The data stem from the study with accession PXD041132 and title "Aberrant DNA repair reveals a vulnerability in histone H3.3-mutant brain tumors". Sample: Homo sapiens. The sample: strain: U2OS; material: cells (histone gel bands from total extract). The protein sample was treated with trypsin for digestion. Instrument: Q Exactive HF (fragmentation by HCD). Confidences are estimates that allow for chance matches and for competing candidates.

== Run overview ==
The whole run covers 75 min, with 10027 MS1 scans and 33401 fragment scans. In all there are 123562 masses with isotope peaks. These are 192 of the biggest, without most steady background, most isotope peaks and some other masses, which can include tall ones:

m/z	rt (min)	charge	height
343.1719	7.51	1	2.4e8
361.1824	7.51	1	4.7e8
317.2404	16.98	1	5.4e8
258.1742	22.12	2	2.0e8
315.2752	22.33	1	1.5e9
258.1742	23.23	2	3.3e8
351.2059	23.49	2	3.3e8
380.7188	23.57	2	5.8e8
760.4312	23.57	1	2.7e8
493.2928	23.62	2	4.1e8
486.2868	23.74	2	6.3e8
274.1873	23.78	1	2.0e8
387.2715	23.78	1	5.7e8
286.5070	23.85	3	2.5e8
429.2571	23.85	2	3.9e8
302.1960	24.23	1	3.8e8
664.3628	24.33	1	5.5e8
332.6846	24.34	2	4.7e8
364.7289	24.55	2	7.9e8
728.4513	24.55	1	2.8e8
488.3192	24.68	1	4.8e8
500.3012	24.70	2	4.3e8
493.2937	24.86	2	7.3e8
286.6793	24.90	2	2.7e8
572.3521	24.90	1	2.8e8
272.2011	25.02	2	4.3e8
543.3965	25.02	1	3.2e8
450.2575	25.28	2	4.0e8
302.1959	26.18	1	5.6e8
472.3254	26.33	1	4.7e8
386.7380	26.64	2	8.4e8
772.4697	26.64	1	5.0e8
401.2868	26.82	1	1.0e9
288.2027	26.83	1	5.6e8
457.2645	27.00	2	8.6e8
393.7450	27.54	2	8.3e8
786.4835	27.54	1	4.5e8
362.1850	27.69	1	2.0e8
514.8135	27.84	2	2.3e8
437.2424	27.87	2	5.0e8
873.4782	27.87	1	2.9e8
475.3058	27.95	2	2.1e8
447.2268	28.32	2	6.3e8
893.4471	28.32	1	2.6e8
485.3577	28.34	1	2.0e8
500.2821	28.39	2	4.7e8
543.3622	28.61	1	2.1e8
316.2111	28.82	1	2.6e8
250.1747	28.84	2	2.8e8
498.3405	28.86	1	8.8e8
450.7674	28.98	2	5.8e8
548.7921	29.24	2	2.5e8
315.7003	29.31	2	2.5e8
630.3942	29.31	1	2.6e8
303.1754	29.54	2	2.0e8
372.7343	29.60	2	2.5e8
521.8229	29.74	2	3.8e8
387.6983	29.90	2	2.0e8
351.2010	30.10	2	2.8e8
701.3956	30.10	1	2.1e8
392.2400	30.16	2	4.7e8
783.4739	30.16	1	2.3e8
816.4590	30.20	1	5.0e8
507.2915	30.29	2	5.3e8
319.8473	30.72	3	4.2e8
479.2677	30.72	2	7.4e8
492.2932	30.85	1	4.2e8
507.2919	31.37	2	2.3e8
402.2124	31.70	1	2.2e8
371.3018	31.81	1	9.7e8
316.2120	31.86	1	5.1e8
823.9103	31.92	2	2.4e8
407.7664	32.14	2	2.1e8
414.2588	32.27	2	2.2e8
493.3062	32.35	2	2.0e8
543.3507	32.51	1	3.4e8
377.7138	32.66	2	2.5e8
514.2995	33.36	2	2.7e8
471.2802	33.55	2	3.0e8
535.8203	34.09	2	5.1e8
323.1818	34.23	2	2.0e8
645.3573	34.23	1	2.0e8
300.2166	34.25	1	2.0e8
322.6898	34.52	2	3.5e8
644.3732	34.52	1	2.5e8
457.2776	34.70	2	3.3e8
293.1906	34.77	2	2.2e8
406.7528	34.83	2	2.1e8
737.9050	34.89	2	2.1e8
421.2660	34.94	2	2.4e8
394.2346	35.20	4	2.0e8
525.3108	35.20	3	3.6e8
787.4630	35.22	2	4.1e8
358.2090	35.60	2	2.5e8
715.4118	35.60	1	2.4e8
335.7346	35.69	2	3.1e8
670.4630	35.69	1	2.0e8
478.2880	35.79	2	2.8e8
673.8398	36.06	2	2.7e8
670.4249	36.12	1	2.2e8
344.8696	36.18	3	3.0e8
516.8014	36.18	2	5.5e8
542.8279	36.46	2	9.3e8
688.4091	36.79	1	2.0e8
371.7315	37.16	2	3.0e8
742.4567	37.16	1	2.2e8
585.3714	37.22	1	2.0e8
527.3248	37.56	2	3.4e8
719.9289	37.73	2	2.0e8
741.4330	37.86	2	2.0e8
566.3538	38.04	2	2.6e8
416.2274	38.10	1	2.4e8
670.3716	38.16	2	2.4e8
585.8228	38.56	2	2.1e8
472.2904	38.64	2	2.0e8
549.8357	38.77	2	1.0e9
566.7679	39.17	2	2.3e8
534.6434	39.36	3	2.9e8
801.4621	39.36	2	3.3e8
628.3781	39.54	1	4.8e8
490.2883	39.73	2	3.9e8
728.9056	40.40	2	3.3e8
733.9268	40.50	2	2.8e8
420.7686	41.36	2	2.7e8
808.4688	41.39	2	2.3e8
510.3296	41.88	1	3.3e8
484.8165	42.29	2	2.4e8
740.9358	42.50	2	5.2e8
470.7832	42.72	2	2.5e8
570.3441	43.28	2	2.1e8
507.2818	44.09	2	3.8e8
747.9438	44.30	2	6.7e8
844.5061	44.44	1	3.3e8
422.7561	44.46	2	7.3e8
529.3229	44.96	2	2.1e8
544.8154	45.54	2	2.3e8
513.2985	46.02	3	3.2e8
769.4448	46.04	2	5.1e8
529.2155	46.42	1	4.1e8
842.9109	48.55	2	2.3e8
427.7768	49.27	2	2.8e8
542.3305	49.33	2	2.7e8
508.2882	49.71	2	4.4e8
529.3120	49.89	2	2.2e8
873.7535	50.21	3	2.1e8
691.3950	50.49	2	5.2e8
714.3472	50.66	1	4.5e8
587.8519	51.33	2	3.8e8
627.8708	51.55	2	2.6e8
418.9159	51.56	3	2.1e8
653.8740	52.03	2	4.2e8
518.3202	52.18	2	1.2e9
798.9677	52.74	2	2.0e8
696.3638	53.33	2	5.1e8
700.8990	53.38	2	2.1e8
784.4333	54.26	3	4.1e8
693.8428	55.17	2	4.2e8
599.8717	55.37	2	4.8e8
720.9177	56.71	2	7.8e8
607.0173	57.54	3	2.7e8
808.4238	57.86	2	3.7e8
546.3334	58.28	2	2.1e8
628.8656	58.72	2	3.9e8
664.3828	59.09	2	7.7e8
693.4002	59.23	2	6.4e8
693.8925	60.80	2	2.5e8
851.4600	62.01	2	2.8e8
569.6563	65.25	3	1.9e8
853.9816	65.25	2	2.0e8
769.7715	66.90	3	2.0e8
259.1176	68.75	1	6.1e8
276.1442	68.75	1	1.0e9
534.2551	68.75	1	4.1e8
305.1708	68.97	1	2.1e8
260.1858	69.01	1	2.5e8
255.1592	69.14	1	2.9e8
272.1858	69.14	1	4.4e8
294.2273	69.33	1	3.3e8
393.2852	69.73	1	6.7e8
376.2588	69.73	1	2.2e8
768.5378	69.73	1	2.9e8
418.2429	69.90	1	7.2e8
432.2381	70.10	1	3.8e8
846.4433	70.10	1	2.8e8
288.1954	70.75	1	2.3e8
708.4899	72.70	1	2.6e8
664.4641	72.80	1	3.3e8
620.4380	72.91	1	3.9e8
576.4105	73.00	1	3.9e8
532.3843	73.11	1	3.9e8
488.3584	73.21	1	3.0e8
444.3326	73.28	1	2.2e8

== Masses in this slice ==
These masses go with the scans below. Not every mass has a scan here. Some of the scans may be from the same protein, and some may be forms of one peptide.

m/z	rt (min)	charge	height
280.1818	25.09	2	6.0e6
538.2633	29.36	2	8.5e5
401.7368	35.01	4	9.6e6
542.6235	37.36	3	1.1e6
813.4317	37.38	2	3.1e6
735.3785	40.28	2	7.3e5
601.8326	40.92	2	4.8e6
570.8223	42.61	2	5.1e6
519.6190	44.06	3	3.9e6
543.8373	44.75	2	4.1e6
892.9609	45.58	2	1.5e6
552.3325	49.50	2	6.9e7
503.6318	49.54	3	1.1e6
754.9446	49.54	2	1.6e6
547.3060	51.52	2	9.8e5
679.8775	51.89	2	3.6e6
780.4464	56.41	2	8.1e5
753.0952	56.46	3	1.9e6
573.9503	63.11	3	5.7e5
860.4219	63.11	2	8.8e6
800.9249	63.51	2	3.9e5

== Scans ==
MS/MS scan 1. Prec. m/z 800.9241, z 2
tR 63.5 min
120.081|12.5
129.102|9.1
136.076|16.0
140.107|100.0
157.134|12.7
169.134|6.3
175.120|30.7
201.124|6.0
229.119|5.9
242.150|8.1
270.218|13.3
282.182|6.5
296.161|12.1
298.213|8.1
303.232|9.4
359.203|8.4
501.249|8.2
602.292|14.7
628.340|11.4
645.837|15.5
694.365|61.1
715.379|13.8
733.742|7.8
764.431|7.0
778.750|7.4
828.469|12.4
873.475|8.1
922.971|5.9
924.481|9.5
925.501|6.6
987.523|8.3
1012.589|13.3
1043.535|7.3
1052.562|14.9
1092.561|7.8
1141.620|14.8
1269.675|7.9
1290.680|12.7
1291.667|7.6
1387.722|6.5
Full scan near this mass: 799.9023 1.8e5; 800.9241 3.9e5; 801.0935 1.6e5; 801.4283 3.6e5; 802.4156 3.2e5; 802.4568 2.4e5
Likeliest peptide: MSLQEK(+56.03)LLTYYR (90%)
From: Mitochondrial dynamics protein MIEF1 (MIEF1, Q9NQG6)
Interpreted peaks:
mz,ion
175.120,y1
136.076,Imm-Y
1141.620,y8
602.292,y4
715.379,y5
1012.589,y7
828.469,y6
501.249,y3
1269.675,y9

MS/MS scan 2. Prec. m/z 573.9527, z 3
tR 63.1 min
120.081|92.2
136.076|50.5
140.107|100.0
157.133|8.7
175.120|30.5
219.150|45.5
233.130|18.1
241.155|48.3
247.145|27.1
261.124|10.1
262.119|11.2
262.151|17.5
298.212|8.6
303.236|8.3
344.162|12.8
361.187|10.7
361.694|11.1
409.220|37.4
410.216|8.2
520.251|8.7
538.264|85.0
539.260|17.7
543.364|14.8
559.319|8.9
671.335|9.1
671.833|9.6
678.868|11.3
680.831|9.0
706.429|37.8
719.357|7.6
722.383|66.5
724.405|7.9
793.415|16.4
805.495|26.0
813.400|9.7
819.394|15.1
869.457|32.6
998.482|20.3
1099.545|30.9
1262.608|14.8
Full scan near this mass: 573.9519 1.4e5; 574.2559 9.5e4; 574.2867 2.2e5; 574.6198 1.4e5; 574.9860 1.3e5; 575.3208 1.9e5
Likeliest peptide: VFNPYTEFK(+56.03)EFSR (90%)
From: EF-hand domain-containing protein D2 (EFHD2, Q96C19)
Interpreted peaks:
mz,ion
120.081,Imm-F
538.264,y4
722.383,y5
136.076,Imm-Y
219.150,a2
409.220,y3
869.457,y6
1099.545,y8
175.120,y1
247.145,b2
262.151,y2
1262.608,y9
344.162,b3-NH3
262.119,int. FN
361.694,y5 2+
361.187,b3
261.124,y4-NH3 2+
671.833,y10-H2O 2+ iso1
671.335,y10-H2O 2+
520.251,y4-H2O

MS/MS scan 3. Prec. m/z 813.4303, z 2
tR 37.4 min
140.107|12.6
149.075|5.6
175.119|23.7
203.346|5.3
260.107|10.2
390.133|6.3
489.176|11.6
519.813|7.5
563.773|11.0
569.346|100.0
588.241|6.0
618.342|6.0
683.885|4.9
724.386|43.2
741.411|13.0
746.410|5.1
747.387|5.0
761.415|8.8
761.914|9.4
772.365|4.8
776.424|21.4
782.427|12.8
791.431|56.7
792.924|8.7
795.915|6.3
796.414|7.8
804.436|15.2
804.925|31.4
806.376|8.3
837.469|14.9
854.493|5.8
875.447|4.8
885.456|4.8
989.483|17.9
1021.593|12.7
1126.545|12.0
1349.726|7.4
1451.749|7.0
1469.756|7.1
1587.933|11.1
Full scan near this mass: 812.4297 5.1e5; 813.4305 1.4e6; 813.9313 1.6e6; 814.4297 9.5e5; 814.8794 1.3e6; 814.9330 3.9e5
Likeliest peptide: MQNDVK(+56.03)LPQGQRR (90%)
From: Mitochondrial dicarboxylate carrier (SLC25A10, Q9UBX3)
Interpreted peaks:
mz,ion
569.346,y9 2+
724.386,y6-NH3
804.925,prec-NH3 2+
175.119,y1
837.469,y7-NH3
741.411,y6
1021.593,y8-NH3
489.176,b4
260.107,b2
519.813,y8 2+
1349.726,y11-NH3
1451.749,b12
618.342,y10-NH3 2+
588.241,b5
854.493,y7
683.885,y11 2+
772.365,b6
885.456,b7

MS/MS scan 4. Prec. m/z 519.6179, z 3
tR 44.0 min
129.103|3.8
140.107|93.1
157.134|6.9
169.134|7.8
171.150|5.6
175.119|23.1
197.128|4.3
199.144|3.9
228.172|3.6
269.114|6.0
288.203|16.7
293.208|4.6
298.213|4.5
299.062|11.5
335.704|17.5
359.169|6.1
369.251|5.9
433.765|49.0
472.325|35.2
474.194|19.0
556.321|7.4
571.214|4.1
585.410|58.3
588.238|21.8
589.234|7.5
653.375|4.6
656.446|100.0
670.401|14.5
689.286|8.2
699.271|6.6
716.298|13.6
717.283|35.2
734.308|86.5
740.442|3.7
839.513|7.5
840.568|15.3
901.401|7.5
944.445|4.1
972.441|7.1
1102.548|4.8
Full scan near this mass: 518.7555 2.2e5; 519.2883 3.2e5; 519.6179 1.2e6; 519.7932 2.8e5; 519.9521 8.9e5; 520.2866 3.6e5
Likeliest peptide: EVGEDSGARALLALR (60%)
From: Forkhead box protein K1 (FOXK1, P85037), if the peptide is right
Interpreted peaks:
mz,ion
656.446,y6
585.410,y5
472.325,y4
175.119,y1
288.203,y2
901.401,b9
972.441,b10
369.251,int. ALLA
293.208,y5 2+
298.213,int. ALL
944.445,a10

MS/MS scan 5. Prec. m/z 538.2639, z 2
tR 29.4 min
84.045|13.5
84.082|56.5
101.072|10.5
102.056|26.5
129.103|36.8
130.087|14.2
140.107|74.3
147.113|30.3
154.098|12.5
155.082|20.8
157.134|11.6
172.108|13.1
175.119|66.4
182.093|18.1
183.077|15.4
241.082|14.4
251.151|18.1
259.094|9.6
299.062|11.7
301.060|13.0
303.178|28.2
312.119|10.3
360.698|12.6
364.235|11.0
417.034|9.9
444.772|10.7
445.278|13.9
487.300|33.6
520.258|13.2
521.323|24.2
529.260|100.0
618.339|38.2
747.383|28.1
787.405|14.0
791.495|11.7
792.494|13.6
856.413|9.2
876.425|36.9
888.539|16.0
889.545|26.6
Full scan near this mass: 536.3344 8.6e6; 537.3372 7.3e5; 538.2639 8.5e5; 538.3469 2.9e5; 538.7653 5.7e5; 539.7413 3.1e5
Likeliest peptide: QAEEMK(+56.03)QR (90%)
From: EF-hand domain-containing protein D2 (EFHD2, Q96C19)
Interpreted peaks:
mz,ion
529.260,prec-H2O 2+
175.119,y1
618.339,y4
876.425,y6
487.300,y3
303.178,y2
747.383,y5
102.056,Imm-E
182.093,b2-H2O
183.077,b2-NH3
241.082,int. EE-H2O
84.045,Imm-E-H2O
172.108,a2
101.072,a1
312.119,b3-NH3
259.094,int. EE

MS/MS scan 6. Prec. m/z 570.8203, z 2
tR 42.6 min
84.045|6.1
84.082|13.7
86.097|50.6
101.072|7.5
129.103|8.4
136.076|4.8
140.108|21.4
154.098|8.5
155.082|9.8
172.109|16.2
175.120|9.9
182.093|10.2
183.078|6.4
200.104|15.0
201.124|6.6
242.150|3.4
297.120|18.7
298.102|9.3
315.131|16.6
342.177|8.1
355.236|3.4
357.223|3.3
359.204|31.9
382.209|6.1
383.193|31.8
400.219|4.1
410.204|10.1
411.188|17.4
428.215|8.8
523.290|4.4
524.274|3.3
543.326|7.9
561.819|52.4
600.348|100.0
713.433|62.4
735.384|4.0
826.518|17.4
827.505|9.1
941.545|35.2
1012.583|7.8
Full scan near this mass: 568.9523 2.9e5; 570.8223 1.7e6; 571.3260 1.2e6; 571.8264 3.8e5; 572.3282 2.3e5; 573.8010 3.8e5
Likeliest peptide: QADIIGK(+56.03)PSR (90%)
From: Glycerol-3-phosphate phosphatase (PGP, A6NDG6)
Interpreted peaks:
mz,ion
600.348,y5
713.433,y6
561.819,prec-H2O 2+
86.097,Imm-L/I
941.545,y8
359.204,y3
297.120,b3-H2O
411.188,b4-NH3
826.518,y7
315.131,b3
172.109,a2
200.104,b2
182.093,b2-H2O
410.204,b4-H2O
175.120,y1
298.102,b3-NH3
428.215,b4
342.177,y3-NH3
543.326,y4
1012.583,y9
101.072,a1
183.078,b2-NH3
84.045,Imm-Q-NH3
523.290,b5-H2O
400.219,a4
355.236,int. IGK(+56.03)
242.150,int. GK(+56.03)
524.274,b5-NH3
357.223,y6 2+

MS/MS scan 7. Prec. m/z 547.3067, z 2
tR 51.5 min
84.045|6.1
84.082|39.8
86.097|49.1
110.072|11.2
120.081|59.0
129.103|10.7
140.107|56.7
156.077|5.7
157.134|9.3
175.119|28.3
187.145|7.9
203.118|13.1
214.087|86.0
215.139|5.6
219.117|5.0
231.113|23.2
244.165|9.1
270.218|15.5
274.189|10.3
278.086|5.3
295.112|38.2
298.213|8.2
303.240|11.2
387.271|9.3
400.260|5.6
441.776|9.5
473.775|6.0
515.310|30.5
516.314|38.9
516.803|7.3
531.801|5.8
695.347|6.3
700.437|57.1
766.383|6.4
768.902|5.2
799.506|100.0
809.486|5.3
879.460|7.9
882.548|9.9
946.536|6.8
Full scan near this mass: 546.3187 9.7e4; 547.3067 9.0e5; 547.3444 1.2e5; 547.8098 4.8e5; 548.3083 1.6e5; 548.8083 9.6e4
Likeliest peptide: FM(+15.99)VK(+56.03)EIVR (90%)
From: 45 kDa calcium-binding protein (SDF4, Q9BRK5)
Interpreted peaks:
mz,ion
799.506,y6
120.081,Imm-F
700.437,y5
86.097,Imm-L/I
516.314,y4
295.112,b2
515.310,prec-CH4SO 2+
175.119,y1
231.113,b2-CH4SO
274.189,y2
882.548,y7-CH4SO
441.776,y7-CH4SO 2+
387.271,y3
946.536,y7
84.045,Imm-E-H2O
473.775,y7 2+
400.260,y6 2+

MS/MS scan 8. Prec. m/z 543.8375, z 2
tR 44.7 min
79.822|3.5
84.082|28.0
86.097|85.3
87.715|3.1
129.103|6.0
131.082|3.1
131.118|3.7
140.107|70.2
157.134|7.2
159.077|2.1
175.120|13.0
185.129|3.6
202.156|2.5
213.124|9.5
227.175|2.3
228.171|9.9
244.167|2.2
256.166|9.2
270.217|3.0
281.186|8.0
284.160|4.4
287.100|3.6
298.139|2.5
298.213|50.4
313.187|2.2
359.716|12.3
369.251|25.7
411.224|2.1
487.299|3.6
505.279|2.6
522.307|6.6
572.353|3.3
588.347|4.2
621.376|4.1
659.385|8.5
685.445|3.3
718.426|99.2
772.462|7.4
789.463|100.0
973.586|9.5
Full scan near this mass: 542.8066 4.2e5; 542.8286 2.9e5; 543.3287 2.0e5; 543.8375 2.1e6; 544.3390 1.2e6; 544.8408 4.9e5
Likeliest peptide: IK(+56.03)APVYK(+56.03)R (90%)
From: Phenylalanine--tRNA ligase beta subunit (FARSB, Q9NSD9)
Interpreted peaks:
mz,ion
789.463,y6
718.426,y5
86.097,Imm-L/I
298.213,b2
369.251,b3
175.120,y1
359.716,y5 2+
228.171,int. K(+56.03)A-CO
973.586,y7
256.166,int. K(+56.03)A
281.186,b2-NH3
522.307,y3
621.376,y4
487.299,y7 2+
270.217,a2
505.279,y3-NH3

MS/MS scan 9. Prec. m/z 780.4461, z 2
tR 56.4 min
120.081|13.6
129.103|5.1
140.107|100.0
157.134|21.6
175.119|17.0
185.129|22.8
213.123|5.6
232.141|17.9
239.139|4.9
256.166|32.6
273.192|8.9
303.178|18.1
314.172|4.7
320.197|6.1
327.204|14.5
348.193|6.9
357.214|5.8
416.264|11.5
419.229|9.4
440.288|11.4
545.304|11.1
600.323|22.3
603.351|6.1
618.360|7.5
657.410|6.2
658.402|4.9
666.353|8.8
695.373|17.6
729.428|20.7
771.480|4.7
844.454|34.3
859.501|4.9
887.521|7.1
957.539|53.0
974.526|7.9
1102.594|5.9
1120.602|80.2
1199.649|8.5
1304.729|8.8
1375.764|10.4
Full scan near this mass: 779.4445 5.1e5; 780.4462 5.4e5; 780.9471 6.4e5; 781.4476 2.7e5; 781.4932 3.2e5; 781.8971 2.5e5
Likeliest peptide: LAAK(+56.03)YLDK(+56.03)ELAGR (90%)
From: Golgi-associated PDZ and coiled-coil motif-containing protein (GOPC, Q9HD26)
Interpreted peaks:
mz,ion
1120.602,y9
957.539,y8
844.454,y7
256.166,b3
185.129,b2
157.134,a2
729.428,y6
303.178,y3
232.141,y2
175.119,y1
327.204,int. AAK(+56.03)
416.264,y4
440.288,b4
545.304,y5
1375.764,y11
419.229,int. AK(+56.03)Y
1304.729,y10
348.193,int. K(+56.03)Y
320.197,int. K(+56.03)Y-CO
603.351,b5
1102.594,y9-H2O
314.172,int. K(+56.03)E

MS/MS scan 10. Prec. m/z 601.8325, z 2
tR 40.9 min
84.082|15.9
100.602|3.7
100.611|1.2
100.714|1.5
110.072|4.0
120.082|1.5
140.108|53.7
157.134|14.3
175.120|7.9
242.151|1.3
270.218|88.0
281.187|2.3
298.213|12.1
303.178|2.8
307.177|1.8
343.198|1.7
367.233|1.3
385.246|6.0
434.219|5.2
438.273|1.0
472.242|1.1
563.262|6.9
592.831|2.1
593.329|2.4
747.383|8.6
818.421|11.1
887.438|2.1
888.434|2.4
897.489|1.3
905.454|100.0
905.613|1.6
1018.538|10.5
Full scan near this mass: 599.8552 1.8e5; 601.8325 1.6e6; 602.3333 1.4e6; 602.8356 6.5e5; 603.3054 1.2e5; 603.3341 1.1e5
Likeliest peptide: K(+56.03)ISAK(+56.03)EMQR (85%)
From: 45 kDa calcium-binding protein (SDF4, Q9BRK5)
Interpreted peaks:
mz,ion
905.454,y7
270.218,a2
157.134,a1
298.213,b2
818.421,y6
1018.538,y8
747.383,y5
175.120,y1
563.262,y4
385.246,b3
434.219,y3
303.178,y2
888.434,y7-NH3
593.329,prec-H2O 2+ iso1
281.187,b2-NH3
592.831,prec-H2O 2+
887.438,y7-H2O
343.198,int. SAK(+56.03)
367.233,b3-H2O
472.242,int. SAK(+56.03)E
438.273,b4-H2O

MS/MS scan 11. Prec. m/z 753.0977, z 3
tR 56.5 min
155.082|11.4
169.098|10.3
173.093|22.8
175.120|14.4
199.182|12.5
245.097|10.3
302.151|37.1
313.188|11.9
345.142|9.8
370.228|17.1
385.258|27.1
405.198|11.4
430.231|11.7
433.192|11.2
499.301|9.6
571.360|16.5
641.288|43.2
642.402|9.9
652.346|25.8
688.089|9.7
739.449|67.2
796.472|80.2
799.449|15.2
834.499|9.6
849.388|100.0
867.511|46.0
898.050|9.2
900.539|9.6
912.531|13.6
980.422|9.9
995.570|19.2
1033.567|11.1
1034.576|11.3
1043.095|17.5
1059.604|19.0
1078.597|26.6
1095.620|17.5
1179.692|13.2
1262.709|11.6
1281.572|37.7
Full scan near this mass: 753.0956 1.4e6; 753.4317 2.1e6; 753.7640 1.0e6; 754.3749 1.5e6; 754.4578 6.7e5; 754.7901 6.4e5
Likeliest peptide: TADGIVSHLK(+56.03)K(+56.03)QAGPASVPLR (90%)
From: Protein disulfide-isomerase A3 (PDIA3, P30101)
Interpreted peaks:
mz,ion
796.472,y8
739.449,y7
867.511,y9
385.258,y3
1078.597,b10
173.093,b2
995.570,y10
1043.095,y19 2+
370.228,y7 2+
571.360,y5
799.449,b15-H2O 2+
175.120,y1
1179.692,y11
313.188,y6-NH3 2+
1262.709,b11
155.082,b2-H2O
1034.576,y19-NH3 2+
1033.567,b20-NH3 2+
169.098,int. PA
642.402,y6
345.142,b4
900.539,y16 2+

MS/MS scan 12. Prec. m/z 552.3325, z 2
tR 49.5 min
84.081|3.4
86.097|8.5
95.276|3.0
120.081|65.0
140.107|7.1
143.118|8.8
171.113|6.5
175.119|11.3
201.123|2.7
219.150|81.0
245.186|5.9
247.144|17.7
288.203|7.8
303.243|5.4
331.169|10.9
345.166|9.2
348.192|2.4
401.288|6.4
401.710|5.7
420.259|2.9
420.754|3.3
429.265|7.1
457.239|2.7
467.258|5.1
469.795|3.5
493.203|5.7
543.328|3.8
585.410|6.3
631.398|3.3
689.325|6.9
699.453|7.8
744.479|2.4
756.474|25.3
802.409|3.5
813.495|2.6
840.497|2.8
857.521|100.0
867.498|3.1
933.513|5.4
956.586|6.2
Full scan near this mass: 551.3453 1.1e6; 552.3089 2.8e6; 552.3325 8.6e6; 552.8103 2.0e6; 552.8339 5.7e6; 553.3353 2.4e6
Likeliest peptide: FVTGNK(+56.03)ILR (90%)
From: Small ribosomal subunit protein uS15 (RPS13, P62277)
Interpreted peaks:
mz,ion
857.521,y7
219.150,a2
120.081,Imm-F
756.474,y6
247.144,b2
175.119,y1
86.097,Imm-L/I
288.203,y2
699.453,y5
429.265,y7 2+
401.288,y3
585.410,y4
956.586,y8
543.328,prec-H2O 2+
469.795,y8-H2O 2+
420.754,y7-NH3 2+
420.259,y7-H2O 2+
840.497,y7-NH3
457.239,int. TGNK(+56.03)
201.123,int. VT
348.192,b3

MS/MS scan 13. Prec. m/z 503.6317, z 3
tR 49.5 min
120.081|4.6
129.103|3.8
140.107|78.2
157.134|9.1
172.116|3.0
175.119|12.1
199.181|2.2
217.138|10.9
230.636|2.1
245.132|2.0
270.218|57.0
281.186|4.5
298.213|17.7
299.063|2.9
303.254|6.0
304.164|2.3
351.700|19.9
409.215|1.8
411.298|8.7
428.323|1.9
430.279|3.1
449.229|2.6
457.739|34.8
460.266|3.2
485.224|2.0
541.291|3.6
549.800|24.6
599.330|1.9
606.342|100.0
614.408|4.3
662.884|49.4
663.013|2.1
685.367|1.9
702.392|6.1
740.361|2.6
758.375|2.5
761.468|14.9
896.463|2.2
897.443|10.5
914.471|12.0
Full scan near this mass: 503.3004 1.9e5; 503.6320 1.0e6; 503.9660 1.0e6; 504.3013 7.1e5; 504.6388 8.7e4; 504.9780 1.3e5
Likeliest peptide: K(+56.03)LLK(+56.03)PDIERER (85%); (+56.03)-KLLK(+56.03)PDIERER (5%)
From: Transcription elongation factor, mitochondrial (TEFM, Q96QE5)
Interpreted peaks, taking the likeliest candidate:
mz,ion
606.342,y9 2+
270.218,a2
662.884,y10 2+
457.739,y7 2+
549.800,y8 2+
351.700,y5 2+
298.213,b2
175.119,y1
914.471,y7
897.443,y7-NH3
157.134,a1
411.298,b3
702.392,y5
281.186,b2-NH3
541.291,y8-NH3 2+
460.266,y3
740.361,int. PDIERE
449.229,y7-NH3 2+
304.164,y2
896.463,y7-H2O
230.636,y3 2+
685.367,y5-NH3
409.215,y6 2+

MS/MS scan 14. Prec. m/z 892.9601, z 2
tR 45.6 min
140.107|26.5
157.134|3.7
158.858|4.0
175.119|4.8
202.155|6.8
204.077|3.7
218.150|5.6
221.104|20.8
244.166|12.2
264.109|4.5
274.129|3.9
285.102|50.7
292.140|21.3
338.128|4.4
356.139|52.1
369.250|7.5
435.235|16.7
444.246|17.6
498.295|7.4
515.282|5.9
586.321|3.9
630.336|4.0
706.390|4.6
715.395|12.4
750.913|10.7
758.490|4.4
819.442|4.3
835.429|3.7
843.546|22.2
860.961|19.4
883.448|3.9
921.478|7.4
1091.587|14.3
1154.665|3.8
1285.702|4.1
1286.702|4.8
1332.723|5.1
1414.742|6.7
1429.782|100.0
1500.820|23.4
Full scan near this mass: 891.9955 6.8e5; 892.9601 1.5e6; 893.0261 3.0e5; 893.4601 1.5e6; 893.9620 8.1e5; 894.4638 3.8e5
Likeliest peptide: M(+15.99)HAPGK(+56.03)GLSQSALPYR (80%)
From: Small ribosomal subunit protein uS15 (RPS13, P62277), if the peptide is right
Interpreted peaks:
mz,ion
1429.782,y13
356.139,b3
285.102,b2
1500.820,y14
292.140,b3-CH4SO
221.104,b2-CH4SO
860.961,prec-CH4SO 2+
435.235,y3
1091.587,y10
715.395,y13 2+
750.913,y14 2+
921.478,y8
1332.723,y12
175.119,y1
706.390,y6
338.128,b3-H2O
819.442,y15 2+
630.336,b6-CH4SO

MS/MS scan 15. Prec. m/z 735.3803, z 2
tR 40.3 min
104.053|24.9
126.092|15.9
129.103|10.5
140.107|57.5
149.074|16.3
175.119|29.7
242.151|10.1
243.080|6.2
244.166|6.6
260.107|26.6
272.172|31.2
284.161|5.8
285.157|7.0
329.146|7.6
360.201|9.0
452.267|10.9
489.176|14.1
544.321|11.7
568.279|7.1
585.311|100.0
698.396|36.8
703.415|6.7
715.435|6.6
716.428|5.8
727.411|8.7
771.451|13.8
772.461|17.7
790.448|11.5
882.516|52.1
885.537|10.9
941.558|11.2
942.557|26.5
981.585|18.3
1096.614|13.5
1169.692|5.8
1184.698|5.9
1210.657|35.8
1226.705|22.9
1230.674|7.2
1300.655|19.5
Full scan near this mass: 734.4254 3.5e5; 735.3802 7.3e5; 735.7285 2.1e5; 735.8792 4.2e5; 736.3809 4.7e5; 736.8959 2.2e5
Against scan 3, the neutral mass is about 156.10 Da lighter. Shared peaks include that scan's b2, b4 and y1. Moved by the same mass: scan 3's y6 to 585.311 (y5 here), y7 to 698.396 (y6 here).
Likeliest peptide: MQNDVK(+56.03)LPQGQR (90%)
From: Mitochondrial dicarboxylate carrier (SLC25A10, Q9UBX3)
Interpreted peaks:
mz,ion
585.311,y5
882.516,y7
698.396,y6
1210.657,y10
175.119,y1
260.107,b2
104.053,Imm-M
981.585,y8
489.176,b4
1096.614,y9
360.201,y3
329.146,int. NDV
243.080,b2-NH3

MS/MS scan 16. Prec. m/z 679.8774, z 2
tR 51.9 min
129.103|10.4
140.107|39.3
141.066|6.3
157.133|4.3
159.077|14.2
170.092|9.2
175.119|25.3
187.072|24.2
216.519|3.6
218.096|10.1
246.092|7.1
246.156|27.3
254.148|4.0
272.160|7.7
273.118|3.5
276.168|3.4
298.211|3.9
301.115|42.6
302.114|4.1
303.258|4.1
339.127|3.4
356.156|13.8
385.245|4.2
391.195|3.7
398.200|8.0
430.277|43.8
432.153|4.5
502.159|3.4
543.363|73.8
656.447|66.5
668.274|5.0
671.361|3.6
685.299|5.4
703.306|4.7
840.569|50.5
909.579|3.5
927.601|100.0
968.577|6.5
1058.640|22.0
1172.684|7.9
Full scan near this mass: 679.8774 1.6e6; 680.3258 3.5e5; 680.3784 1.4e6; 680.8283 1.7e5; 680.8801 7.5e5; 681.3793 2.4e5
Likeliest peptide: GENMSK(+56.03)ILK(+56.03)AR (90%)
From: Asparagine--tRNA ligase, cytoplasmic (NARS1, O43776)
Interpreted peaks:
mz,ion
927.601,y7
543.363,y4
656.447,y5
840.569,y6
430.277,y3
301.115,b3
246.156,y2
175.119,y1
187.072,b2
1058.640,y8
159.077,a2
218.096,int. NM-CO
1172.684,y9
272.160,int. SK(+56.03)
246.092,int. NM
685.299,b6-H2O
703.306,b6
432.153,b4
385.245,int. SK(+56.03)I
254.148,int. SK(+56.03)-H2O
298.211,int. K(+56.03)I
671.361,prec-NH3 2+
273.118,a3
502.159,b5-NH3

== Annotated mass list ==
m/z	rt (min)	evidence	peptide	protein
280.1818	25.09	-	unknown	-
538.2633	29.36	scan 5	QAEEMK(+56.03)QR	EFHD2
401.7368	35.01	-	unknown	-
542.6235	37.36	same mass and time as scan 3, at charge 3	MQNDVK(+56.03)LPQGQRR	SLC25A10
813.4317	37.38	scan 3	MQNDVK(+56.03)LPQGQRR	SLC25A10
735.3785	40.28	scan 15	MQNDVK(+56.03)LPQGQR	SLC25A10
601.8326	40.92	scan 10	K(+56.03)ISAK(+56.03)EMQR	SDF4
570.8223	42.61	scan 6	QADIIGK(+56.03)PSR	PGP
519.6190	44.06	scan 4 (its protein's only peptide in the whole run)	EVGEDSGARALLALR (uncertain)	FOXK1, if the peptide is right (rests on one peptide)
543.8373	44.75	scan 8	IK(+56.03)APVYK(+56.03)R	FARSB
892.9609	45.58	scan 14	M(+15.99)HAPGK(+56.03)GLSQSALPYR (uncertain)	RPS13, if the peptide is right
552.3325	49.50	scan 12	FVTGNK(+56.03)ILR	RPS13
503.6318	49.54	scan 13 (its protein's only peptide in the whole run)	K(+56.03)LLK(+56.03)PDIERER (site uncertain)	TEFM (rests on one peptide)
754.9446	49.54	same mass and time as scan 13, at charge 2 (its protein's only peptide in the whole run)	K(+56.03)LLK(+56.03)PDIERER (site uncertain)	TEFM (rests on one peptide)
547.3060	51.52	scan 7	FM(+15.99)VK(+56.03)EIVR	SDF4
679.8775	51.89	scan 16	GENMSK(+56.03)ILK(+56.03)AR	NARS1
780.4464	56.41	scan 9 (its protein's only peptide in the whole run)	LAAK(+56.03)YLDK(+56.03)ELAGR	GOPC (rests on one peptide)
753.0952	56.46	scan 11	TADGIVSHLK(+56.03)K(+56.03)QAGPASVPLR	PDIA3
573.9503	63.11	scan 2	VFNPYTEFK(+56.03)EFSR	EFHD2
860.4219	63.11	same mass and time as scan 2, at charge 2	VFNPYTEFK(+56.03)EFSR	EFHD2
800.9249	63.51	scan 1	MSLQEK(+56.03)LLTYYR	MIEF1

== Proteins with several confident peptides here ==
- Scans 2 and 5: 2 peptides of EF-hand domain-containing protein D2 (EFHD2, Q96C19). These scans cover residues 79-91 and 221-228 of its 240 residues.
- Scans 3 and 15: 2 peptides of Mitochondrial dicarboxylate carrier (SLC25A10, Q9UBX3). These scans cover residues 127-139 of its 287 residues.
- Scans 7 and 10: 2 peptides of 45 kDa calcium-binding protein (SDF4, Q9BRK5). These scans cover residues 117-125 and 236-243 of its 362 residues.